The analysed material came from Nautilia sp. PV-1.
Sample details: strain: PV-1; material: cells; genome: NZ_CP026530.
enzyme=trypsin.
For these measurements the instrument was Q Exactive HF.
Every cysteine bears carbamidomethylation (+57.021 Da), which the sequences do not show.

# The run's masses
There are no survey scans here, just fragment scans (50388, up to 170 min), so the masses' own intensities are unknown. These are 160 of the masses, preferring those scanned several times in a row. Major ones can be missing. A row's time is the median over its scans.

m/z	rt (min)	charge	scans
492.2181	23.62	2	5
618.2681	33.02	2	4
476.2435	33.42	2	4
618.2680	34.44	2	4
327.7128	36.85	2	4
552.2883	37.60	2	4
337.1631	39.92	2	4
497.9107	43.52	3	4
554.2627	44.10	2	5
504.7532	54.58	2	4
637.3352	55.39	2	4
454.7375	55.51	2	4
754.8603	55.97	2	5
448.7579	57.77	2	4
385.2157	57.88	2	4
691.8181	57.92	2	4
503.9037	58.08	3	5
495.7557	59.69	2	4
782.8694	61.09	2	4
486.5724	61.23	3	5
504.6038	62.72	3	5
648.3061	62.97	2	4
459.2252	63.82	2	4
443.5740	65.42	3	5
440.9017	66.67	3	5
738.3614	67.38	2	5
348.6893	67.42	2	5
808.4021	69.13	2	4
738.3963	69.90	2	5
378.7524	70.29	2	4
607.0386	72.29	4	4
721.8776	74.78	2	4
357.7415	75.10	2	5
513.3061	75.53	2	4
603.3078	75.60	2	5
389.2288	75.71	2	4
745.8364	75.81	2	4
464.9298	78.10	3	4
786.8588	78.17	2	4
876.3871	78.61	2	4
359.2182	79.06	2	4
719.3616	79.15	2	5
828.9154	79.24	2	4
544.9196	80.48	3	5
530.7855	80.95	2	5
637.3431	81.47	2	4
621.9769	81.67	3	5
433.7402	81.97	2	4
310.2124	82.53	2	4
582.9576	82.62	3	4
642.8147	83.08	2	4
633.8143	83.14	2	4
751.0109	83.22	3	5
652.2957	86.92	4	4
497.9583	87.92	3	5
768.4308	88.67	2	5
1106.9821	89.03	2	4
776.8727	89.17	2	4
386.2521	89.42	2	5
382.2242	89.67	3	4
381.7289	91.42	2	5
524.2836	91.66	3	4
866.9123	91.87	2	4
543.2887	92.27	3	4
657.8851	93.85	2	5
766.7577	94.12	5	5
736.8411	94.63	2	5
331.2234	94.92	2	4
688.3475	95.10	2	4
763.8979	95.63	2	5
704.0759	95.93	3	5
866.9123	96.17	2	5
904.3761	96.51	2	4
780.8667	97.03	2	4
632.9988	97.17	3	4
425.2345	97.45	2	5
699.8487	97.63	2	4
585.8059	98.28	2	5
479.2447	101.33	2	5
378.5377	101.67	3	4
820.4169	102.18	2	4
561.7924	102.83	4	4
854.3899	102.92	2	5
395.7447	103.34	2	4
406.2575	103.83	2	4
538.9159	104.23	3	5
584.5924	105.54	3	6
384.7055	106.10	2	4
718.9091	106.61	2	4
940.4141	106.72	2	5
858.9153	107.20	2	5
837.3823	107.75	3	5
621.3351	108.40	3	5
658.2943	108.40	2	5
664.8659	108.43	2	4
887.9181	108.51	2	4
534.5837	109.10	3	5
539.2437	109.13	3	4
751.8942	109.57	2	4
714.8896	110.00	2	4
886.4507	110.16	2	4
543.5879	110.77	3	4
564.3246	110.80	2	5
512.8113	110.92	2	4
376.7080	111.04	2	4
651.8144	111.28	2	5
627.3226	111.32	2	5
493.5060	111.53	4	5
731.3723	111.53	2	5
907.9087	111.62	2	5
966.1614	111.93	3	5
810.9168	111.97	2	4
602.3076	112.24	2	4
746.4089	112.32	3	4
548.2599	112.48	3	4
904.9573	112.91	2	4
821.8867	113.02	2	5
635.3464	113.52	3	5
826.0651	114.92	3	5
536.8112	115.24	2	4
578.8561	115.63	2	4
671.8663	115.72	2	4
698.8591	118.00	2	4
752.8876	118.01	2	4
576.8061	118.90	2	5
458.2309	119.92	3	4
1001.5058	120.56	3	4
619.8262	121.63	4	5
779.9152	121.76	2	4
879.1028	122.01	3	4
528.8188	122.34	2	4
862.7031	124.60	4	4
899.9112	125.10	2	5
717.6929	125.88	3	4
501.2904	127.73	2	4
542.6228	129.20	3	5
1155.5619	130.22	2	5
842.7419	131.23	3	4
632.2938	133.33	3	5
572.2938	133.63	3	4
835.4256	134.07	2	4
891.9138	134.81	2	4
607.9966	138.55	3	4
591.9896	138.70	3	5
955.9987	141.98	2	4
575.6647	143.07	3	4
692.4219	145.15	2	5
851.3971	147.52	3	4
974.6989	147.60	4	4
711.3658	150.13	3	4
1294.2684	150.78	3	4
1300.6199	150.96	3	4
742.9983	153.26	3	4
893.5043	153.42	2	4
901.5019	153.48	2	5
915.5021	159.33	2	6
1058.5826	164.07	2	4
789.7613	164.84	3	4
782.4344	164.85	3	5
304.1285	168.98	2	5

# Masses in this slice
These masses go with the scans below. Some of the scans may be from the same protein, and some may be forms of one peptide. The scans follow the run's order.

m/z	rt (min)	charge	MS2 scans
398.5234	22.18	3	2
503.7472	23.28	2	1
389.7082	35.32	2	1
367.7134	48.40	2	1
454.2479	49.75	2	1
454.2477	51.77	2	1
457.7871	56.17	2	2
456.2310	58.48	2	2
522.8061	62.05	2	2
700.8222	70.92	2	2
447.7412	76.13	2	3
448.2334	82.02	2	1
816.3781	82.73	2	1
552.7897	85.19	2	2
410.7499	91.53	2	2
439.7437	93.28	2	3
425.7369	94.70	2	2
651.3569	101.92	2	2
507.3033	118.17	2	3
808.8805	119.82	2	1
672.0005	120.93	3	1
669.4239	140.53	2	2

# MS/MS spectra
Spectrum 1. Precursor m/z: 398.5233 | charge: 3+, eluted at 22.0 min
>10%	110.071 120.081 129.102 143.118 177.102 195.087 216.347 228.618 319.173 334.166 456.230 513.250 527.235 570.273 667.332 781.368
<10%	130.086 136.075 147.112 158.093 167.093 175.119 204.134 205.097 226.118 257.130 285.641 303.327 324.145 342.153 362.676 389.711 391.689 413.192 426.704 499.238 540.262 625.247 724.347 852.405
What each peak is:
175.12 → y1+ +R
319.17 → y3+ +GS
456.23 → y4+ +H
228.62 → y4++
513.25 → y5+ +G
257.13 → y5++
570.27 → y6+ +G
285.64 → y6++
667.33 → y7+ +P
334.17 → y7++
724.35 → y8+ +G
362.68 → y8++
781.37 → y9+ +G
852.41 → y10+ +A
426.70 → y10++
195.09 → b2+ +HG
342.15 → b3+ +F
413.19 → b4+ +A
527.24 → b6+ +GG
158.09 → y1-NH3+
324.15 → b3-H2O+
167.09 → a2+
499.24 → a6+
177.10 → GF-CO internal
205.10 → GF internal
110.07 → Imm-H
120.08 → Imm-F
Top hit: HGFAGGPGGHGSR
Estimated probability: 99%

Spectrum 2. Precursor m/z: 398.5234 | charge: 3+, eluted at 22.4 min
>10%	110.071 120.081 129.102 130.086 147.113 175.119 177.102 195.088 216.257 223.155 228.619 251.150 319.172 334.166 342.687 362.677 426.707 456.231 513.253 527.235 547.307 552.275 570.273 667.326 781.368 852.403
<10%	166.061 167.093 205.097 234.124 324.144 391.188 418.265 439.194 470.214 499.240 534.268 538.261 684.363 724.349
Same precursor as scan 1 and at about the same time. The peaks in common include that scan's y6+, y7+, y7++, y8+, y8++, y9+, y10+ and y10++.
What each peak is:
175.12 → y1+ +R
319.17 → y3+ +GS
456.23 → y4+ +H
228.62 → y4++
513.25 → y5+ +G
570.27 → y6+ +G
667.33 → y7+ +P
334.17 → y7++
724.35 → y8+ +G
362.68 → y8++
781.37 → y9+ +G
391.19 → y9++
852.40 → y10+ +A
426.71 → y10++
195.09 → b2+ +HG
470.21 → b5+ +FAG
527.24 → b6+ +G
324.14 → b3-H2O+
167.09 → a2+
499.24 → a6+
177.10 → GF-CO internal
205.10 → GF internal
110.07 → Imm-H
120.08 → Imm-F
Top hit: HGFAGGPGGHGSR
Estimated probability: 99%

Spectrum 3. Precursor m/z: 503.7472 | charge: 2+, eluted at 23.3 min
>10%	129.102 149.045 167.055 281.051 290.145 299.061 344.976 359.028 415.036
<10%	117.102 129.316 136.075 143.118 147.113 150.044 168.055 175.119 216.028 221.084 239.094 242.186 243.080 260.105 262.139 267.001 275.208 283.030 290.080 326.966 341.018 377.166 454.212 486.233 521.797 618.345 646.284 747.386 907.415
What each peak is:
147.11 → y1+ +K
262.14 → y2+ +D
377.17 → y3+ +D
618.35 → y5+ +IK
747.39 → y6+ +E
907.42 → y7+ +C
454.21 → y7++
260.11 → b2+ +VC
129.10 → y1-H2O+
Top hit: VCEIKDDK
Estimated probability: 90%

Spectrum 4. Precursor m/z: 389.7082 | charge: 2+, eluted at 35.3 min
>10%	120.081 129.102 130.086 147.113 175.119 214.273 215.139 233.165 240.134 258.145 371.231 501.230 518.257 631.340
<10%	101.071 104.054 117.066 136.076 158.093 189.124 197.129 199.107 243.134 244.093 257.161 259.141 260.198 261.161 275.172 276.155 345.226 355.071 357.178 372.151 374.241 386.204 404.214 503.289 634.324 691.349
What each peak is: nothing assigned
Top hit: unassigned

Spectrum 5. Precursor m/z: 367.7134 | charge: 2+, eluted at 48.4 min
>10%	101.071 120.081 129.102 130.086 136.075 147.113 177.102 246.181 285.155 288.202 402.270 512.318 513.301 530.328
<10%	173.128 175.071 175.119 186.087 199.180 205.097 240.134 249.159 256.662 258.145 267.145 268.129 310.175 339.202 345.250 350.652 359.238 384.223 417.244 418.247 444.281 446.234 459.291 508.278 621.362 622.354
What each peak is:
147.11 → y1+ +K
246.18 → y2+ +V
345.25 → y3+ +V
402.27 → y4+ +G
530.33 → y5+ +Q
339.20 → y6++ +F
205.10 → b2+ +GF
129.10 → y1-H2O+
130.09 → y1-NH3+
513.30 → y5-NH3+
177.10 → a2+
186.09 → QG internal
285.16 → QGV internal
384.22 → QGVV internal
101.07 → Imm-Q
120.08 → Imm-F
Top hit: GFQGVVK
Estimated probability: 95%

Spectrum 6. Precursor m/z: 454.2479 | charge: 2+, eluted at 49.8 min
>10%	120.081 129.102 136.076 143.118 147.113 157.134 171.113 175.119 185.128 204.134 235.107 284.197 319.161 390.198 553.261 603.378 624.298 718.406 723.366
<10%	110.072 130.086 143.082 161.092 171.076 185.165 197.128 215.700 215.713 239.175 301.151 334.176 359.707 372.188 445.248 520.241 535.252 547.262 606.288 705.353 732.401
What each peak is:
147.11 → y1+ +K
204.13 → y2+ +G
319.16 → y3+ +N(deam)
390.20 → y4+ +A
553.26 → y5+ +Y
624.30 → y6+ +A
723.37 → y7+ +V
185.13 → b2+ +AL
284.20 → b3+ +V
129.10 → y1-H2O+
130.09 → y1-NH3+
301.15 → y3-H2O+
372.19 → y4-H2O+
157.13 → a2+
143.12 → VA-CO internal
171.11 → VA internal
235.11 → AY internal
334.18 → VAY internal
136.08 → Imm-Y
Top hit: ALVAYAN(deam)GK
Estimated probability: 99%

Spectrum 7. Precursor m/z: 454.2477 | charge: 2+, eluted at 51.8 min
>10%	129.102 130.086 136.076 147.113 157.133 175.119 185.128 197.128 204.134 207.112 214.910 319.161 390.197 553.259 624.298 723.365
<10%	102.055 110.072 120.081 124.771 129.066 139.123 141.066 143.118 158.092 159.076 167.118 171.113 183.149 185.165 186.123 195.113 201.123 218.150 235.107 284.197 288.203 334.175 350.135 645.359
The same precursor as scan 6, but 2 min later. The peaks in common include that scan's b3+, y1+, y2+, y3+, y4+, y5+, y6+ and y7+.
What each peak is:
147.11 → y1+ +K
204.13 → y2+ +G
319.16 → y3+ +N(deam)
390.20 → y4+ +A
553.26 → y5+ +Y
624.30 → y6+ +A
723.37 → y7+ +V
185.13 → b2+ +AL
284.20 → b3+ +V
129.10 → y1-H2O+
130.09 → y1-NH3+
186.12 → y2-H2O+
167.12 → b2-H2O+
157.13 → a2+
143.12 → VA-CO internal
171.11 → VA internal
207.11 → AY-CO internal
235.11 → AY internal
334.18 → VAY internal
350.14 → YAN(deam) internal
136.08 → Imm-Y
Top hit: ALVAYAN(deam)GK
Estimated probability: 99%

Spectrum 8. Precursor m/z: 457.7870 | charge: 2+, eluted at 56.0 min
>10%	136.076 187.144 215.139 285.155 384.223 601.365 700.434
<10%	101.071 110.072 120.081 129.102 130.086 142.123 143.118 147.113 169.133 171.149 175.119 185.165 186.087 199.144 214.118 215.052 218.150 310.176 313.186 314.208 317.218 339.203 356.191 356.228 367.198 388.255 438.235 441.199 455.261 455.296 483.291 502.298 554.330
What each peak is:
147.11 → y1+ +K
218.15 → y2+ +A
317.22 → y3+ +V
388.26 → y4+ +A
502.30 → y5+ +N
601.37 → y6+ +V
700.43 → y7+ +V
215.14 → b2+ +TI
314.21 → b3+ +V
129.10 → y1-H2O+
130.09 → y1-NH3+
187.14 → a2+
171.15 → VV-CO internal
186.09 → NA internal
199.14 → VV internal
214.12 → VN internal
285.16 → VNA internal
313.19 → VVN internal
356.19 → NAVA internal
384.22 → VVNA internal
Top hit: TIVVNAVAK
Estimated probability: 99%

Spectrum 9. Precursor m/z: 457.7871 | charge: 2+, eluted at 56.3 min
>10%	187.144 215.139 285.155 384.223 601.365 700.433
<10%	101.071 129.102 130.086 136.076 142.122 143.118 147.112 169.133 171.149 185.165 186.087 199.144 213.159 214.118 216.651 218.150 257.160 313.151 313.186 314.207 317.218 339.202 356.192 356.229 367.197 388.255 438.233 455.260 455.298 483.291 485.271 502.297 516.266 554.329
The same precursor as scan 8 and at about the same time. The peaks in common include that scan's b3+, y1+, y2+, y3+, y4+, y5+, y6+ and y7+.
What each peak is:
147.11 → y1+ +K
218.15 → y2+ +A
317.22 → y3+ +V
388.26 → y4+ +A
502.30 → y5+ +N
601.37 → y6+ +V
700.43 → y7+ +V
215.14 → b2+ +TI
314.21 → b3+ +V
129.10 → y1-H2O+
130.09 → y1-NH3+
485.27 → y5-NH3+
187.14 → a2+
171.15 → VV-CO internal
185.17 → IV-CO internal
186.09 → NA internal
199.14 → VV internal
213.16 → IV internal
214.12 → VN internal
285.16 → VNA internal
313.19 → VVN internal
356.19 → NAVA internal
384.22 → VVNA internal
Top hit: TIVVNAVAK
Estimated probability: 99%

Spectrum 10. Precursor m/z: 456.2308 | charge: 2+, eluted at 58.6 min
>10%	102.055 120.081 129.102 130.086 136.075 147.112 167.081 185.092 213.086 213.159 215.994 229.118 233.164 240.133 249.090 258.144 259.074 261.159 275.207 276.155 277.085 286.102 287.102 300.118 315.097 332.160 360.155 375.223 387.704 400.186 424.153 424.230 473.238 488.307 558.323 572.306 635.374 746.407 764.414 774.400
What each peak is:
147.11 → y1+ +K
276.16 → y2+ +E
375.22 → y3+ +V
488.31 → y4+ +I
635.37 → y5+ +F
764.41 → y6+ +E
277.09 → b2+ +M(ox)E
424.15 → b3+ +F
129.10 → y1-H2O+
130.09 → y1-NH3+
258.14 → y2-H2O+
746.41 → y6-H2O+
213.09 → b2-CH4SO+
259.07 → b2-H2O+
360.16 → b3-CH4SO+
473.24 → b4-CH4SO+
572.31 → b5-CH4SO+
249.09 → a2+
424.23 → p-CH4SO++
213.16 → IV internal
229.12 → VE internal
233.16 → FI-CO internal
261.16 → FI internal
102.06 → Imm-E
120.08 → Imm-F
Top hit: M(ox)EFIVEK
Estimated probability: 99%

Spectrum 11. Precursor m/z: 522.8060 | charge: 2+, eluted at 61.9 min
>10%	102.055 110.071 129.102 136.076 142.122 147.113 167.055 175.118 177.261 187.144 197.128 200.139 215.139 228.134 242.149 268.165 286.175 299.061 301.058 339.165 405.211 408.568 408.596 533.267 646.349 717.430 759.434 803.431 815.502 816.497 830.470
What each peak is:
147.11 → y1+ +K
405.21 → y5+
533.27 → y7+ +GA
646.35 → y8+ +I
759.43 → y9+ +L
830.47 → y10+ +A
215.14 → b2+ +IT
286.18 → b3+ +A
129.10 → y1-H2O+
197.13 → b2-H2O+
268.17 → b3-H2O+
187.14 → a2+
242.15 → IGA internal
Top hit: ITALIGASGGGK
Estimated probability: 99%

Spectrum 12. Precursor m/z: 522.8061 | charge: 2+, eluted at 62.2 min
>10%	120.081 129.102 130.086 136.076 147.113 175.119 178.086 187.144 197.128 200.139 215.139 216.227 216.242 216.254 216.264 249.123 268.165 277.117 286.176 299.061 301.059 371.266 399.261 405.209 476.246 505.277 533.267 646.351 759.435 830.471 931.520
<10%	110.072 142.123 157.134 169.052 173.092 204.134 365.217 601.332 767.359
Same precursor as scan 11 and at about the same time. Recurring here: that scan's b2+, b3+, y1+, y5+, y7+, y8+, y9+ and y10+.
What each peak is:
147.11 → y1+ +K
204.13 → y2+ +G
405.21 → y5+ +SGG
476.25 → y6+ +A
533.27 → y7+ +G
646.35 → y8+ +I
759.44 → y9+ +L
830.47 → y10+ +A
931.52 → y11+ +T
215.14 → b2+ +IT
286.18 → b3+ +A
399.26 → b4+ +L
129.10 → y1-H2O+
130.09 → y1-NH3+
197.13 → b2-H2O+
268.17 → b3-H2O+
187.14 → a2+
371.27 → a4+
173.09 → TA internal
Top hit: ITALIGASGGGK
Estimated probability: 99%

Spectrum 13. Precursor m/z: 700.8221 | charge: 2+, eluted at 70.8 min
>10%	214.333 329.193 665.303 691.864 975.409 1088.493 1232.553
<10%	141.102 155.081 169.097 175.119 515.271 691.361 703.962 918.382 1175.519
What each peak is:
175.12 → y1+ +R
329.19 → y3+ +PG
515.27 → y4+ +W
918.38 → y7+ +NCE
975.41 → y8+ +G
1088.49 → y9+ +I
1175.52 → y10+ +S
1232.55 → y11+ +G
665.30 → y12++ +P
169.10 → b2+ +AP
141.10 → a2+
155.08 → PG internal
Top hit: APGSIGNCEWPGR
Estimated probability: 99%

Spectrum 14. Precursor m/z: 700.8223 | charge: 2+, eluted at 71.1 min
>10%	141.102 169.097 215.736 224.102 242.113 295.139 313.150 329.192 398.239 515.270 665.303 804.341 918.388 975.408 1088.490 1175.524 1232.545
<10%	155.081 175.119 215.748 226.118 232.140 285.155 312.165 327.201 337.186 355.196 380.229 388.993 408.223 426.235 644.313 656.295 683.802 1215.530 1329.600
Same precursor as scan 13 and at about the same time. Recurring here: scan 13's y3+, y4+, y7+, y8+, y9+, y10+, y11+ and y12++.
What each peak is:
175.12 → y1+ +R
232.14 → y2+ +G
329.19 → y3+ +P
515.27 → y4+ +W
644.31 → y5+ +E
804.34 → y6+ +C
918.39 → y7+ +N
975.41 → y8+ +G
1088.49 → y9+ +I
1175.52 → y10+ +S
1232.55 → y11+ +G
1329.60 → y12+ +P
665.30 → y12++
169.10 → b2+ +AP
226.12 → b3+ +G
313.15 → b4+ +S
426.24 → b5+ +I
312.17 → y3-NH3+
1215.53 → y11-NH3+
656.30 → y12-H2O++
295.14 → b4-H2O+
408.22 → b5-H2O+
141.10 → a2+
285.16 → a4+
398.24 → a5+
155.08 → PG internal
224.10 → PGS-H2O internal
242.11 → PGS internal
355.20 → PGSI internal
Top hit: APGSIGNCEWPGR
Estimated probability: 99%

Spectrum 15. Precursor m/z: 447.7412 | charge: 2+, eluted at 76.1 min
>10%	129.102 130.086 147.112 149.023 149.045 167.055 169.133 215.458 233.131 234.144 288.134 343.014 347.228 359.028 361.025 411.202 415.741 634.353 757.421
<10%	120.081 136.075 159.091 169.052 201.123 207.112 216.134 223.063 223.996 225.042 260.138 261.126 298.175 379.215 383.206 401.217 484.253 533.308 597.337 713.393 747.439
What each peak is:
147.11 → y1+ +K
234.14 → y2+ +S
347.23 → y3+ +I
533.31 → y4+ +W
634.35 → y5+ +T
747.44 → y6+ +I
261.13 → b2+ +M(ox)I
129.10 → y1-H2O+
130.09 → y1-NH3+
216.13 → y2-H2O+
298.18 → b3-CH4SO+
484.25 → b4-CH4SO+
597.34 → b5-CH4SO+
233.13 → a2+
415.74 → p-CH4SO++
383.21 → ITW-H2O internal
401.22 → ITW internal
159.09 → Imm-W
Top hit: M(ox)ITWISK
Estimated probability: 99%

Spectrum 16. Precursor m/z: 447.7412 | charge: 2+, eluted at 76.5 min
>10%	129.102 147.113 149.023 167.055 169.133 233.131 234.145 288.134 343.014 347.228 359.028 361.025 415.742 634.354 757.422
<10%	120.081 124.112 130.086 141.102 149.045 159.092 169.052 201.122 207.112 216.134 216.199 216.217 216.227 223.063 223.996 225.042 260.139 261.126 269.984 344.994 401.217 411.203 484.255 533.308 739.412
The same precursor as scan 15 and at about the same time. The peaks in common include scan 15's b2+, y1+, y2+, y3+, y4+ and y5+.
What each peak is:
147.11 → y1+ +K
234.15 → y2+ +S
347.23 → y3+ +I
533.31 → y4+ +W
634.35 → y5+ +T
261.13 → b2+ +M(ox)I
129.10 → y1-H2O+
130.09 → y1-NH3+
216.13 → y2-H2O+
484.26 → b4-CH4SO+
233.13 → a2+
415.74 → p-CH4SO++
401.22 → ITW internal
159.09 → Imm-W
Top hit: M(ox)ITWISK
Estimated probability: 99%

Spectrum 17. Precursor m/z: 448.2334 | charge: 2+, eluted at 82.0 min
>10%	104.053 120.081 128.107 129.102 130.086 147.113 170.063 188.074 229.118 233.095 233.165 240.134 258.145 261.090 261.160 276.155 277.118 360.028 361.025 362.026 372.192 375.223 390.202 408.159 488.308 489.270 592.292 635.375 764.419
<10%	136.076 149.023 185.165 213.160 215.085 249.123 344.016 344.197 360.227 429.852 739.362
Relative to scan 10, this peptide measures about 15.99 Da lighter. Recurring here: scan 10's y1+, y2+, y3+, y4+, y5+ and y6+. Shifted by that mass: scan 10's b2+ to 261.09, b3+ to 408.16.
What each peak is:
147.11 → y1+ +K
276.16 → y2+ +E
375.22 → y3+ +V
488.31 → y4+ +I
635.38 → y5+ +F
764.42 → y6+ +E
261.09 → b2+ +ME
408.16 → b3+ +F
129.10 → y1-H2O+
130.09 → y1-NH3+
258.15 → y2-H2O+
233.10 → a2+
185.17 → IV-CO internal
213.16 → IV internal
229.12 → VE internal
233.17 → FI-CO internal
249.12 → EF-CO internal
261.16 → FI internal
277.12 → EF internal
360.23 → FIV internal
372.19 → EFI-H2O internal
390.20 → EFI internal
489.27 → EFIV internal
104.05 → Imm-M
120.08 → Imm-F
Top hit: MEFIVEK
Estimated probability: 99%

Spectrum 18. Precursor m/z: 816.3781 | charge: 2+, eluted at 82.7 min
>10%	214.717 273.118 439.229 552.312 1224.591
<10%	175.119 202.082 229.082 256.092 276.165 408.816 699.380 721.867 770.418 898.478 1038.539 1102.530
What each peak is:
175.12 → y1+ +R
276.17 → y2+ +T
439.23 → y3+ +Y
552.31 → y4+ +L
699.38 → y5+ +F
770.42 → y6+ +A
898.48 → y7+ +Q
1102.53 → y9+ +GM(ox)
202.08 → b2+ +NS
273.12 → b3+ +A
1038.54 → y9-CH4SO+
1224.59 → y11-CH4SO+
256.09 → b3-NH3+
Top hit: NSAADAGM(ox)QAFLYTR
Estimated probability: 99%

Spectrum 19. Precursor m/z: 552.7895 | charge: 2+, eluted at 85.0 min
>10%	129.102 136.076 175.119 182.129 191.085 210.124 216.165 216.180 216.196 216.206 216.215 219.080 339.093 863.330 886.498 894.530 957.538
What each peak is:
175.12 → y1+ +R
886.50 → y8+
957.54 → y9+ +A
219.08 → b2+ +M(ox)A
191.09 → a2+
Top hit: M(ox)AGLEELAVR
Estimated probability: 90%

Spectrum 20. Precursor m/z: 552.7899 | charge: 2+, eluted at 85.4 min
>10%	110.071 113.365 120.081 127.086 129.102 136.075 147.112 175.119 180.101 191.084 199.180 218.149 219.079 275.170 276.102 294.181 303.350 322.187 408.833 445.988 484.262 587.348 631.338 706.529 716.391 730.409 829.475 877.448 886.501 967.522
Same precursor as scan 19 and at about the same time. The peaks in common include scan 19's b2+, y1+ and y8+.
What each peak is:
175.12 → y1+ +R
587.35 → y5+
294.18 → y5++
716.39 → y6+ +E
829.48 → y7+ +L
886.50 → y8+ +G
219.08 → b2+ +M(ox)A
276.10 → b3+ +G
191.08 → a2+
Top hit: M(ox)AGLEELAVR
Estimated probability: 99%

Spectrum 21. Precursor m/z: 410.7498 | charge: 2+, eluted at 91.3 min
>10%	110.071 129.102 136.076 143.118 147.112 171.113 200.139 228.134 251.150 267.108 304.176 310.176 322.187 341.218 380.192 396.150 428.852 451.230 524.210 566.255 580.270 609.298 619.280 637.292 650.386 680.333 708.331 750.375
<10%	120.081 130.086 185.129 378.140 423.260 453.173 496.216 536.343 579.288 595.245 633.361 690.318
What each peak is:
147.11 → y1+ +K
310.18 → y2+ +Y
423.26 → y3+ +L
536.34 → y4+ +L
650.39 → y5+ +N
171.11 → b2+ +GL
129.10 → y1-H2O+
130.09 → y1-NH3+
633.36 → y5-NH3+
143.12 → a2+
341.22 → LNL internal
136.08 → Imm-Y
Top hit: GLNLLYK
Estimated probability: 90%

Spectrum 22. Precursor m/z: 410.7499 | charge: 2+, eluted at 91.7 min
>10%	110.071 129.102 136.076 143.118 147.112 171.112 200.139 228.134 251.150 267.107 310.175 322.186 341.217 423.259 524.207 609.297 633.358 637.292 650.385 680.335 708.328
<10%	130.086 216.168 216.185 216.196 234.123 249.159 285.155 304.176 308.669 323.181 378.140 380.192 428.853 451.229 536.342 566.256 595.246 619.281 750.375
Same precursor as scan 21 and at about the same time. The peaks in common include that scan's b2+, y1+, y2+, y3+, y4+ and y5+.
What each peak is:
147.11 → y1+ +K
310.18 → y2+ +Y
423.26 → y3+ +L
536.34 → y4+ +L
650.39 → y5+ +N
171.11 → b2+ +GL
285.16 → b3+ +N
129.10 → y1-H2O+
130.09 → y1-NH3+
633.36 → y5-NH3+
143.12 → a2+
200.14 → LN-CO internal
228.13 → LN internal
341.22 → LNL internal
136.08 → Imm-Y
Top hit: GLNLLYK
Estimated probability: 85%

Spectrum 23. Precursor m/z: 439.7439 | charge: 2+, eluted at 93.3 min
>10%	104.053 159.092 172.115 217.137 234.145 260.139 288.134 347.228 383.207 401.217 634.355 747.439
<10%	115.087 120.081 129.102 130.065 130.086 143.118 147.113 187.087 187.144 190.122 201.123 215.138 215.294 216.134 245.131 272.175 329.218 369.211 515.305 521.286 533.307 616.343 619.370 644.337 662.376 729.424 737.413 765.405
Relative to scan 15, this peptide measures about 15.99 Da lighter. Shared peaks include scan 15's y1+, y2+, y3+, y4+, y5+ and y6+. Moved by the same mass: scan 15's b2+ to 245.13.
What each peak is:
147.11 → y1+ +K
234.15 → y2+ +S
347.23 → y3+ +I
533.31 → y4+ +W
634.36 → y5+ +T
747.44 → y6+ +I
245.13 → b2+ +MI
129.10 → y1-H2O+
130.09 → y1-NH3+
216.13 → y2-H2O+
329.22 → y3-H2O+
616.34 → y5-H2O+
729.42 → y6-H2O+
217.14 → a2+
187.14 → IT-CO internal
201.12 → IS internal
215.14 → IT internal
260.14 → TW-CO internal
288.13 → TW internal
383.21 → ITW-H2O internal
401.22 → ITW internal
104.05 → Imm-M
159.09 → Imm-W
Top hit: MITWISK
Estimated probability: 99%

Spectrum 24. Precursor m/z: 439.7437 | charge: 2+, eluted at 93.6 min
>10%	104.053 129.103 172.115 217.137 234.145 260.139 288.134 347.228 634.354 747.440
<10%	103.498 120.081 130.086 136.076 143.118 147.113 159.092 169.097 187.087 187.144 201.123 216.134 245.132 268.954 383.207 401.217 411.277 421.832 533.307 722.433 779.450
Same precursor as scan 23 and at about the same time. Recurring here: that scan's b2+, y1+, y2+, y3+, y4+, y5+ and y6+.
What each peak is:
147.11 → y1+ +K
234.15 → y2+ +S
347.23 → y3+ +I
533.31 → y4+ +W
634.35 → y5+ +T
747.44 → y6+ +I
245.13 → b2+ +MI
129.10 → y1-H2O+
130.09 → y1-NH3+
216.13 → y2-H2O+
217.14 → a2+
201.12 → IS internal
260.14 → TW-CO internal
288.13 → TW internal
383.21 → ITW-H2O internal
401.22 → ITW internal
104.05 → Imm-M
159.09 → Imm-W
Top hit: MITWISK
Estimated probability: 99%

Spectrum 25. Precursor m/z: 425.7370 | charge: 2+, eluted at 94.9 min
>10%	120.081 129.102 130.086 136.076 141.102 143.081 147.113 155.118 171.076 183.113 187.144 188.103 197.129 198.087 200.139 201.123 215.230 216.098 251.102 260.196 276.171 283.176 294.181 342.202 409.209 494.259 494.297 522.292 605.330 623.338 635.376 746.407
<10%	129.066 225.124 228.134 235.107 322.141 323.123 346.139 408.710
What each peak is:
147.11 → y1+ +K
260.20 → y2+ +L
494.30 → y4+ +SF
623.34 → y5+ +E
228.13 → b2+ +NI
129.10 → y1-H2O+
130.09 → y1-NH3+
605.33 → y5-H2O+
200.14 → a2+
120.08 → Imm-F
Top hit: NIESFLK
Estimated probability: 90%

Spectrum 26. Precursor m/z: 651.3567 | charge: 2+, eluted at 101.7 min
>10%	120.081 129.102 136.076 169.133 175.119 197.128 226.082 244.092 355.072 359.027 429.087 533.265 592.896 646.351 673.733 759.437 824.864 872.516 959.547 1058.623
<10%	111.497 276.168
What each peak is:
175.12 → y1+ +R
276.17 → y2+ +T
533.27 → y4+ +QE
646.35 → y5+ +L
759.44 → y6+ +I
872.52 → y7+ +L
959.55 → y8+ +S
1058.62 → y9+ +V
244.09 → b2+ +EN
226.08 → b2-H2O+
Top hit: ENVSLILQETR
Estimated probability: 99%

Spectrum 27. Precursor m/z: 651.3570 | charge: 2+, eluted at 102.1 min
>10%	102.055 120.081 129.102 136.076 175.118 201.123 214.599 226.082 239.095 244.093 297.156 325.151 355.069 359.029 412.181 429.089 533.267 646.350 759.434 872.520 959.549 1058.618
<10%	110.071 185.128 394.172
The same precursor as scan 26 and at about the same time. The peaks in common include that scan's b2+, y1+, y4+, y5+, y6+, y7+, y8+ and y9+.
What each peak is:
175.12 → y1+ +R
533.27 → y4+ +QET
646.35 → y5+ +L
759.43 → y6+ +I
872.52 → y7+ +L
959.55 → y8+ +S
1058.62 → y9+ +V
244.09 → b2+ +EN
226.08 → b2-H2O+
325.15 → b3-H2O+
412.18 → b4-H2O+
102.06 → a1+
201.12 → SL internal
Top hit: ENVSLILQETR
Estimated probability: 99%

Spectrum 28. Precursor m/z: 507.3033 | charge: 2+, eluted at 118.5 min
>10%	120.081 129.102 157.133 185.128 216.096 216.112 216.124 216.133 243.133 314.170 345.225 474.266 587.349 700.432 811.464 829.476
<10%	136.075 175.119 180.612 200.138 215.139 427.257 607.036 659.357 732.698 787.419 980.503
What each peak is:
175.12 → y1+ +R
345.23 → y3+ +IG
474.27 → y4+ +E
587.35 → y5+ +I
700.43 → y6+ +L
829.48 → y7+ +E
185.13 → b2+ +AL
314.17 → b3+ +E
427.26 → b4+ +L
811.46 → y7-H2O+
157.13 → a2+
215.14 → LE-CO internal
243.13 → LE internal
Top hit: ALELIEIGR
Estimated probability: 99%

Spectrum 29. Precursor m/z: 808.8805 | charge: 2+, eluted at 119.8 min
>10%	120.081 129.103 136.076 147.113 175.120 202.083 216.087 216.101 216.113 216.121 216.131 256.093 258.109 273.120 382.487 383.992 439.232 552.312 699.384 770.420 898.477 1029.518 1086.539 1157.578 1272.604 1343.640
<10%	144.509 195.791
What each peak is:
175.12 → y1+ +R
439.23 → y3+ +YT
552.31 → y4+ +L
699.38 → y5+ +F
770.42 → y6+ +A
898.48 → y7+ +Q
1029.52 → y8+ +M
1086.54 → y9+ +G
1157.58 → y10+ +A
1272.60 → y11+ +D
1343.64 → y12+ +A
202.08 → b2+ +NS
273.12 → b3+ +A
256.09 → b3-NH3+
258.11 → AAD internal
120.08 → Imm-F
136.08 → Imm-Y
Top hit: NSAADAGMQAFLYTR with an M+1 precursor
Estimated probability: 99%

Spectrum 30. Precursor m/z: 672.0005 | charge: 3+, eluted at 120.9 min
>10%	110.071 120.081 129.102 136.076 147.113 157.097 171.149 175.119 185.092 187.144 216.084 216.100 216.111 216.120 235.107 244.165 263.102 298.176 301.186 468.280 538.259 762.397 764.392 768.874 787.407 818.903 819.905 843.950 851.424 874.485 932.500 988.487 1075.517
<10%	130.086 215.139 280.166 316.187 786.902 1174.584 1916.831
What each peak is:
175.12 → y1+ +R
764.39 → y6+
851.42 → y7+ +S
988.49 → y8+ +H
1075.52 → y9+ +S
538.26 → y9++
1174.58 → y10+ +V
818.90 → y14++
263.10 → b2+ +FD
786.90 → y14-CH4SO++
235.11 → a2+
157.10 → SP-CO internal
185.09 → SP internal
187.14 → LT-CO internal
215.14 → LT internal
298.18 → LTT-H2O internal
316.19 → LTT internal
110.07 → Imm-H
120.08 → Imm-F
136.08 → Imm-Y
787.41 → y14-CH4SO++ iso1
Top hit: FDLTTIM(ox)VSHSPSEIYR with an M+2 precursor
Estimated probability: 99%

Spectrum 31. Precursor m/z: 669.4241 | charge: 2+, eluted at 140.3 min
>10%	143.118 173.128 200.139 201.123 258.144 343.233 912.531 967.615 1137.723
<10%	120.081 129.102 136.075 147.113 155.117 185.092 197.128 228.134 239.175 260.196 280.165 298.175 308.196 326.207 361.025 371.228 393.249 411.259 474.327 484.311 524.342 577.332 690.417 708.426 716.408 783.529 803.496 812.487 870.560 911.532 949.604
What each peak is:
147.11 → y1+ +K
260.20 → y2+ +L
474.33 → y4+ +TL
783.53 → y7+ +IPV
870.56 → y8+ +S
967.62 → y9+ +P
484.31 → y9++
1137.72 → y11+ +GI
201.12 → b2+ +TV
258.14 → b3+ +G
371.23 → b4+ +I
129.10 → y1-H2O+
949.60 → y9-H2O+
173.13 → a2+
343.23 → a4+
185.09 → PS internal
197.13 → PV internal
280.17 → IPS-H2O internal
298.18 → IPS internal
411.26 → IPSI internal
524.34 → PVTLL internal
Top hit: TVGIPSIPVTLLK
Estimated probability: 99%

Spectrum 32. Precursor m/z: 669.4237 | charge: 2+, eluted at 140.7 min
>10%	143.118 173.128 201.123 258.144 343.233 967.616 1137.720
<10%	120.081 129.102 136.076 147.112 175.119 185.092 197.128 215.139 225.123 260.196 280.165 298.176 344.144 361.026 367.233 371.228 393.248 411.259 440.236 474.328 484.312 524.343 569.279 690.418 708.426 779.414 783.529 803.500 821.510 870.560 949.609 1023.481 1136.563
Same precursor as scan 31 and at about the same time. The peaks in common include that scan's y1+, y2+, y4+, y7+, y8+, y9+, y9++ and y11+.
What each peak is:
147.11 → y1+ +K
260.20 → y2+ +L
474.33 → y4+ +TL
783.53 → y7+ +IPV
870.56 → y8+ +S
967.62 → y9+ +P
484.31 → y9++
1137.72 → y11+ +GI
201.12 → b2+ +TV
258.14 → b3+ +G
371.23 → b4+ +I
129.10 → y1-H2O+
949.61 → y9-H2O+
173.13 → a2+
343.23 → a4+
185.09 → PS internal
197.13 → PV internal
215.14 → TL internal
280.17 → IPS-H2O internal
298.18 → IPS internal
367.23 → VGIP internal
411.26 → IPSI internal
524.34 → PVTLL internal
Top hit: TVGIPSIPVTLLK
Estimated probability: 99%

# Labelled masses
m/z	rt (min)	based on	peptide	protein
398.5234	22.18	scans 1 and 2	HGFAGGPGGHGSR	rplC
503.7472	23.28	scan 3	VCEIKDDK	rplC
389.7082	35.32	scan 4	unknown	-
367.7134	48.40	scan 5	GFQGVVK	rplC
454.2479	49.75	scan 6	ALVAYAN(deam)GK	rplC
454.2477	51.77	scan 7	ALVAYAN(deam)GK	rplC
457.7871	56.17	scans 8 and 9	TIVVNAVAK	NAD(P)H-quinone oxidoreductase chain 5 (NAD(P)Hdehydrogenase I, chain 5) (B9L620)
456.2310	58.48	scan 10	M(ox)EFIVEK	rplC
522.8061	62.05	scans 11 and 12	ITALIGASGGGK	Transporter (B9L6X8)
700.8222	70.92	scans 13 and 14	APGSIGNCEWPGR	rplC
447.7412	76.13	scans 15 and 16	M(ox)ITWISK	NAD(P)H-quinone oxidoreductase chain 5 (NAD(P)Hdehydrogenase I, chain 5) (B9L620)
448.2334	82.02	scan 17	MEFIVEK	rplC
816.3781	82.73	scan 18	NSAADAGM(ox)QAFLYTR	NAD(P)H-quinone oxidoreductase chain 5 (NAD(P)Hdehydrogenase I, chain 5) (B9L620)
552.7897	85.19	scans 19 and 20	M(ox)AGLEELAVR	ATPase (B9L7L2)
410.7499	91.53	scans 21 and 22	GLNLLYK	NAD(P)H-quinone oxidoreductase chain 5 (NAD(P)Hdehydrogenase I, chain 5) (B9L620)
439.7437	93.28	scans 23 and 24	MITWISK	NAD(P)H-quinone oxidoreductase chain 5 (NAD(P)Hdehydrogenase I, chain 5) (B9L620)
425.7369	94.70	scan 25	NIESFLK	Transporter (B9L6X8)
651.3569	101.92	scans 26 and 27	ENVSLILQETR	Transporter (B9L6X8)
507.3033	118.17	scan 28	ALELIEIGR	Patatin (B9L609)
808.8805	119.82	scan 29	NSAADAGMQAFLYTR with an M+1 precursor	NAD(P)H-quinone oxidoreductase chain 5 (NAD(P)Hdehydrogenase I, chain 5) (B9L620)
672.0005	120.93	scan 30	FDLTTIM(ox)VSHSPSEIYR with an M+2 precursor	ATPase (B9L7L2)
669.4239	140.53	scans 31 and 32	TVGIPSIPVTLLK	rplC

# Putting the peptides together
- Scans 1, 2, 3, 5, 6, 7, 10, 13, 14, 17, 31 and 32: 7 peptides of 50S ribosomal protein L3 (rplC, B9L6N3, Nautilia profundicola). These scans cover residues 1-7, 13-25, 31-47, 103-109, 111-123 and 127-139 of its 191 residues.
- Scans 8, 9, 15, 16, 18, 21, 22, 23, 24 and 29: 4 peptides of NAD(P)H-quinone oxidoreductase chain 5 (NAD(P)Hdehydrogenase I, chain 5) (NAMH_1416, B9L620, Nautilia profundicola). These scans cover residues 157-171, 512-518 and 541-556 of its 617 residues.
- Scans 11, 12, 25, 26 and 27: 3 peptides of Transporter (NAMH_1742, B9L6X8, Nautilia profundicola). These scans cover residues 378-389, 424-434 and 527-533 of its 567 residues.
- Scans 19, 20 and 30: 2 peptides of ATPase (NAMH_0196, B9L7L2, Nautilia profundicola). These scans cover residues 114-123 and 177-193 of its 284 residues.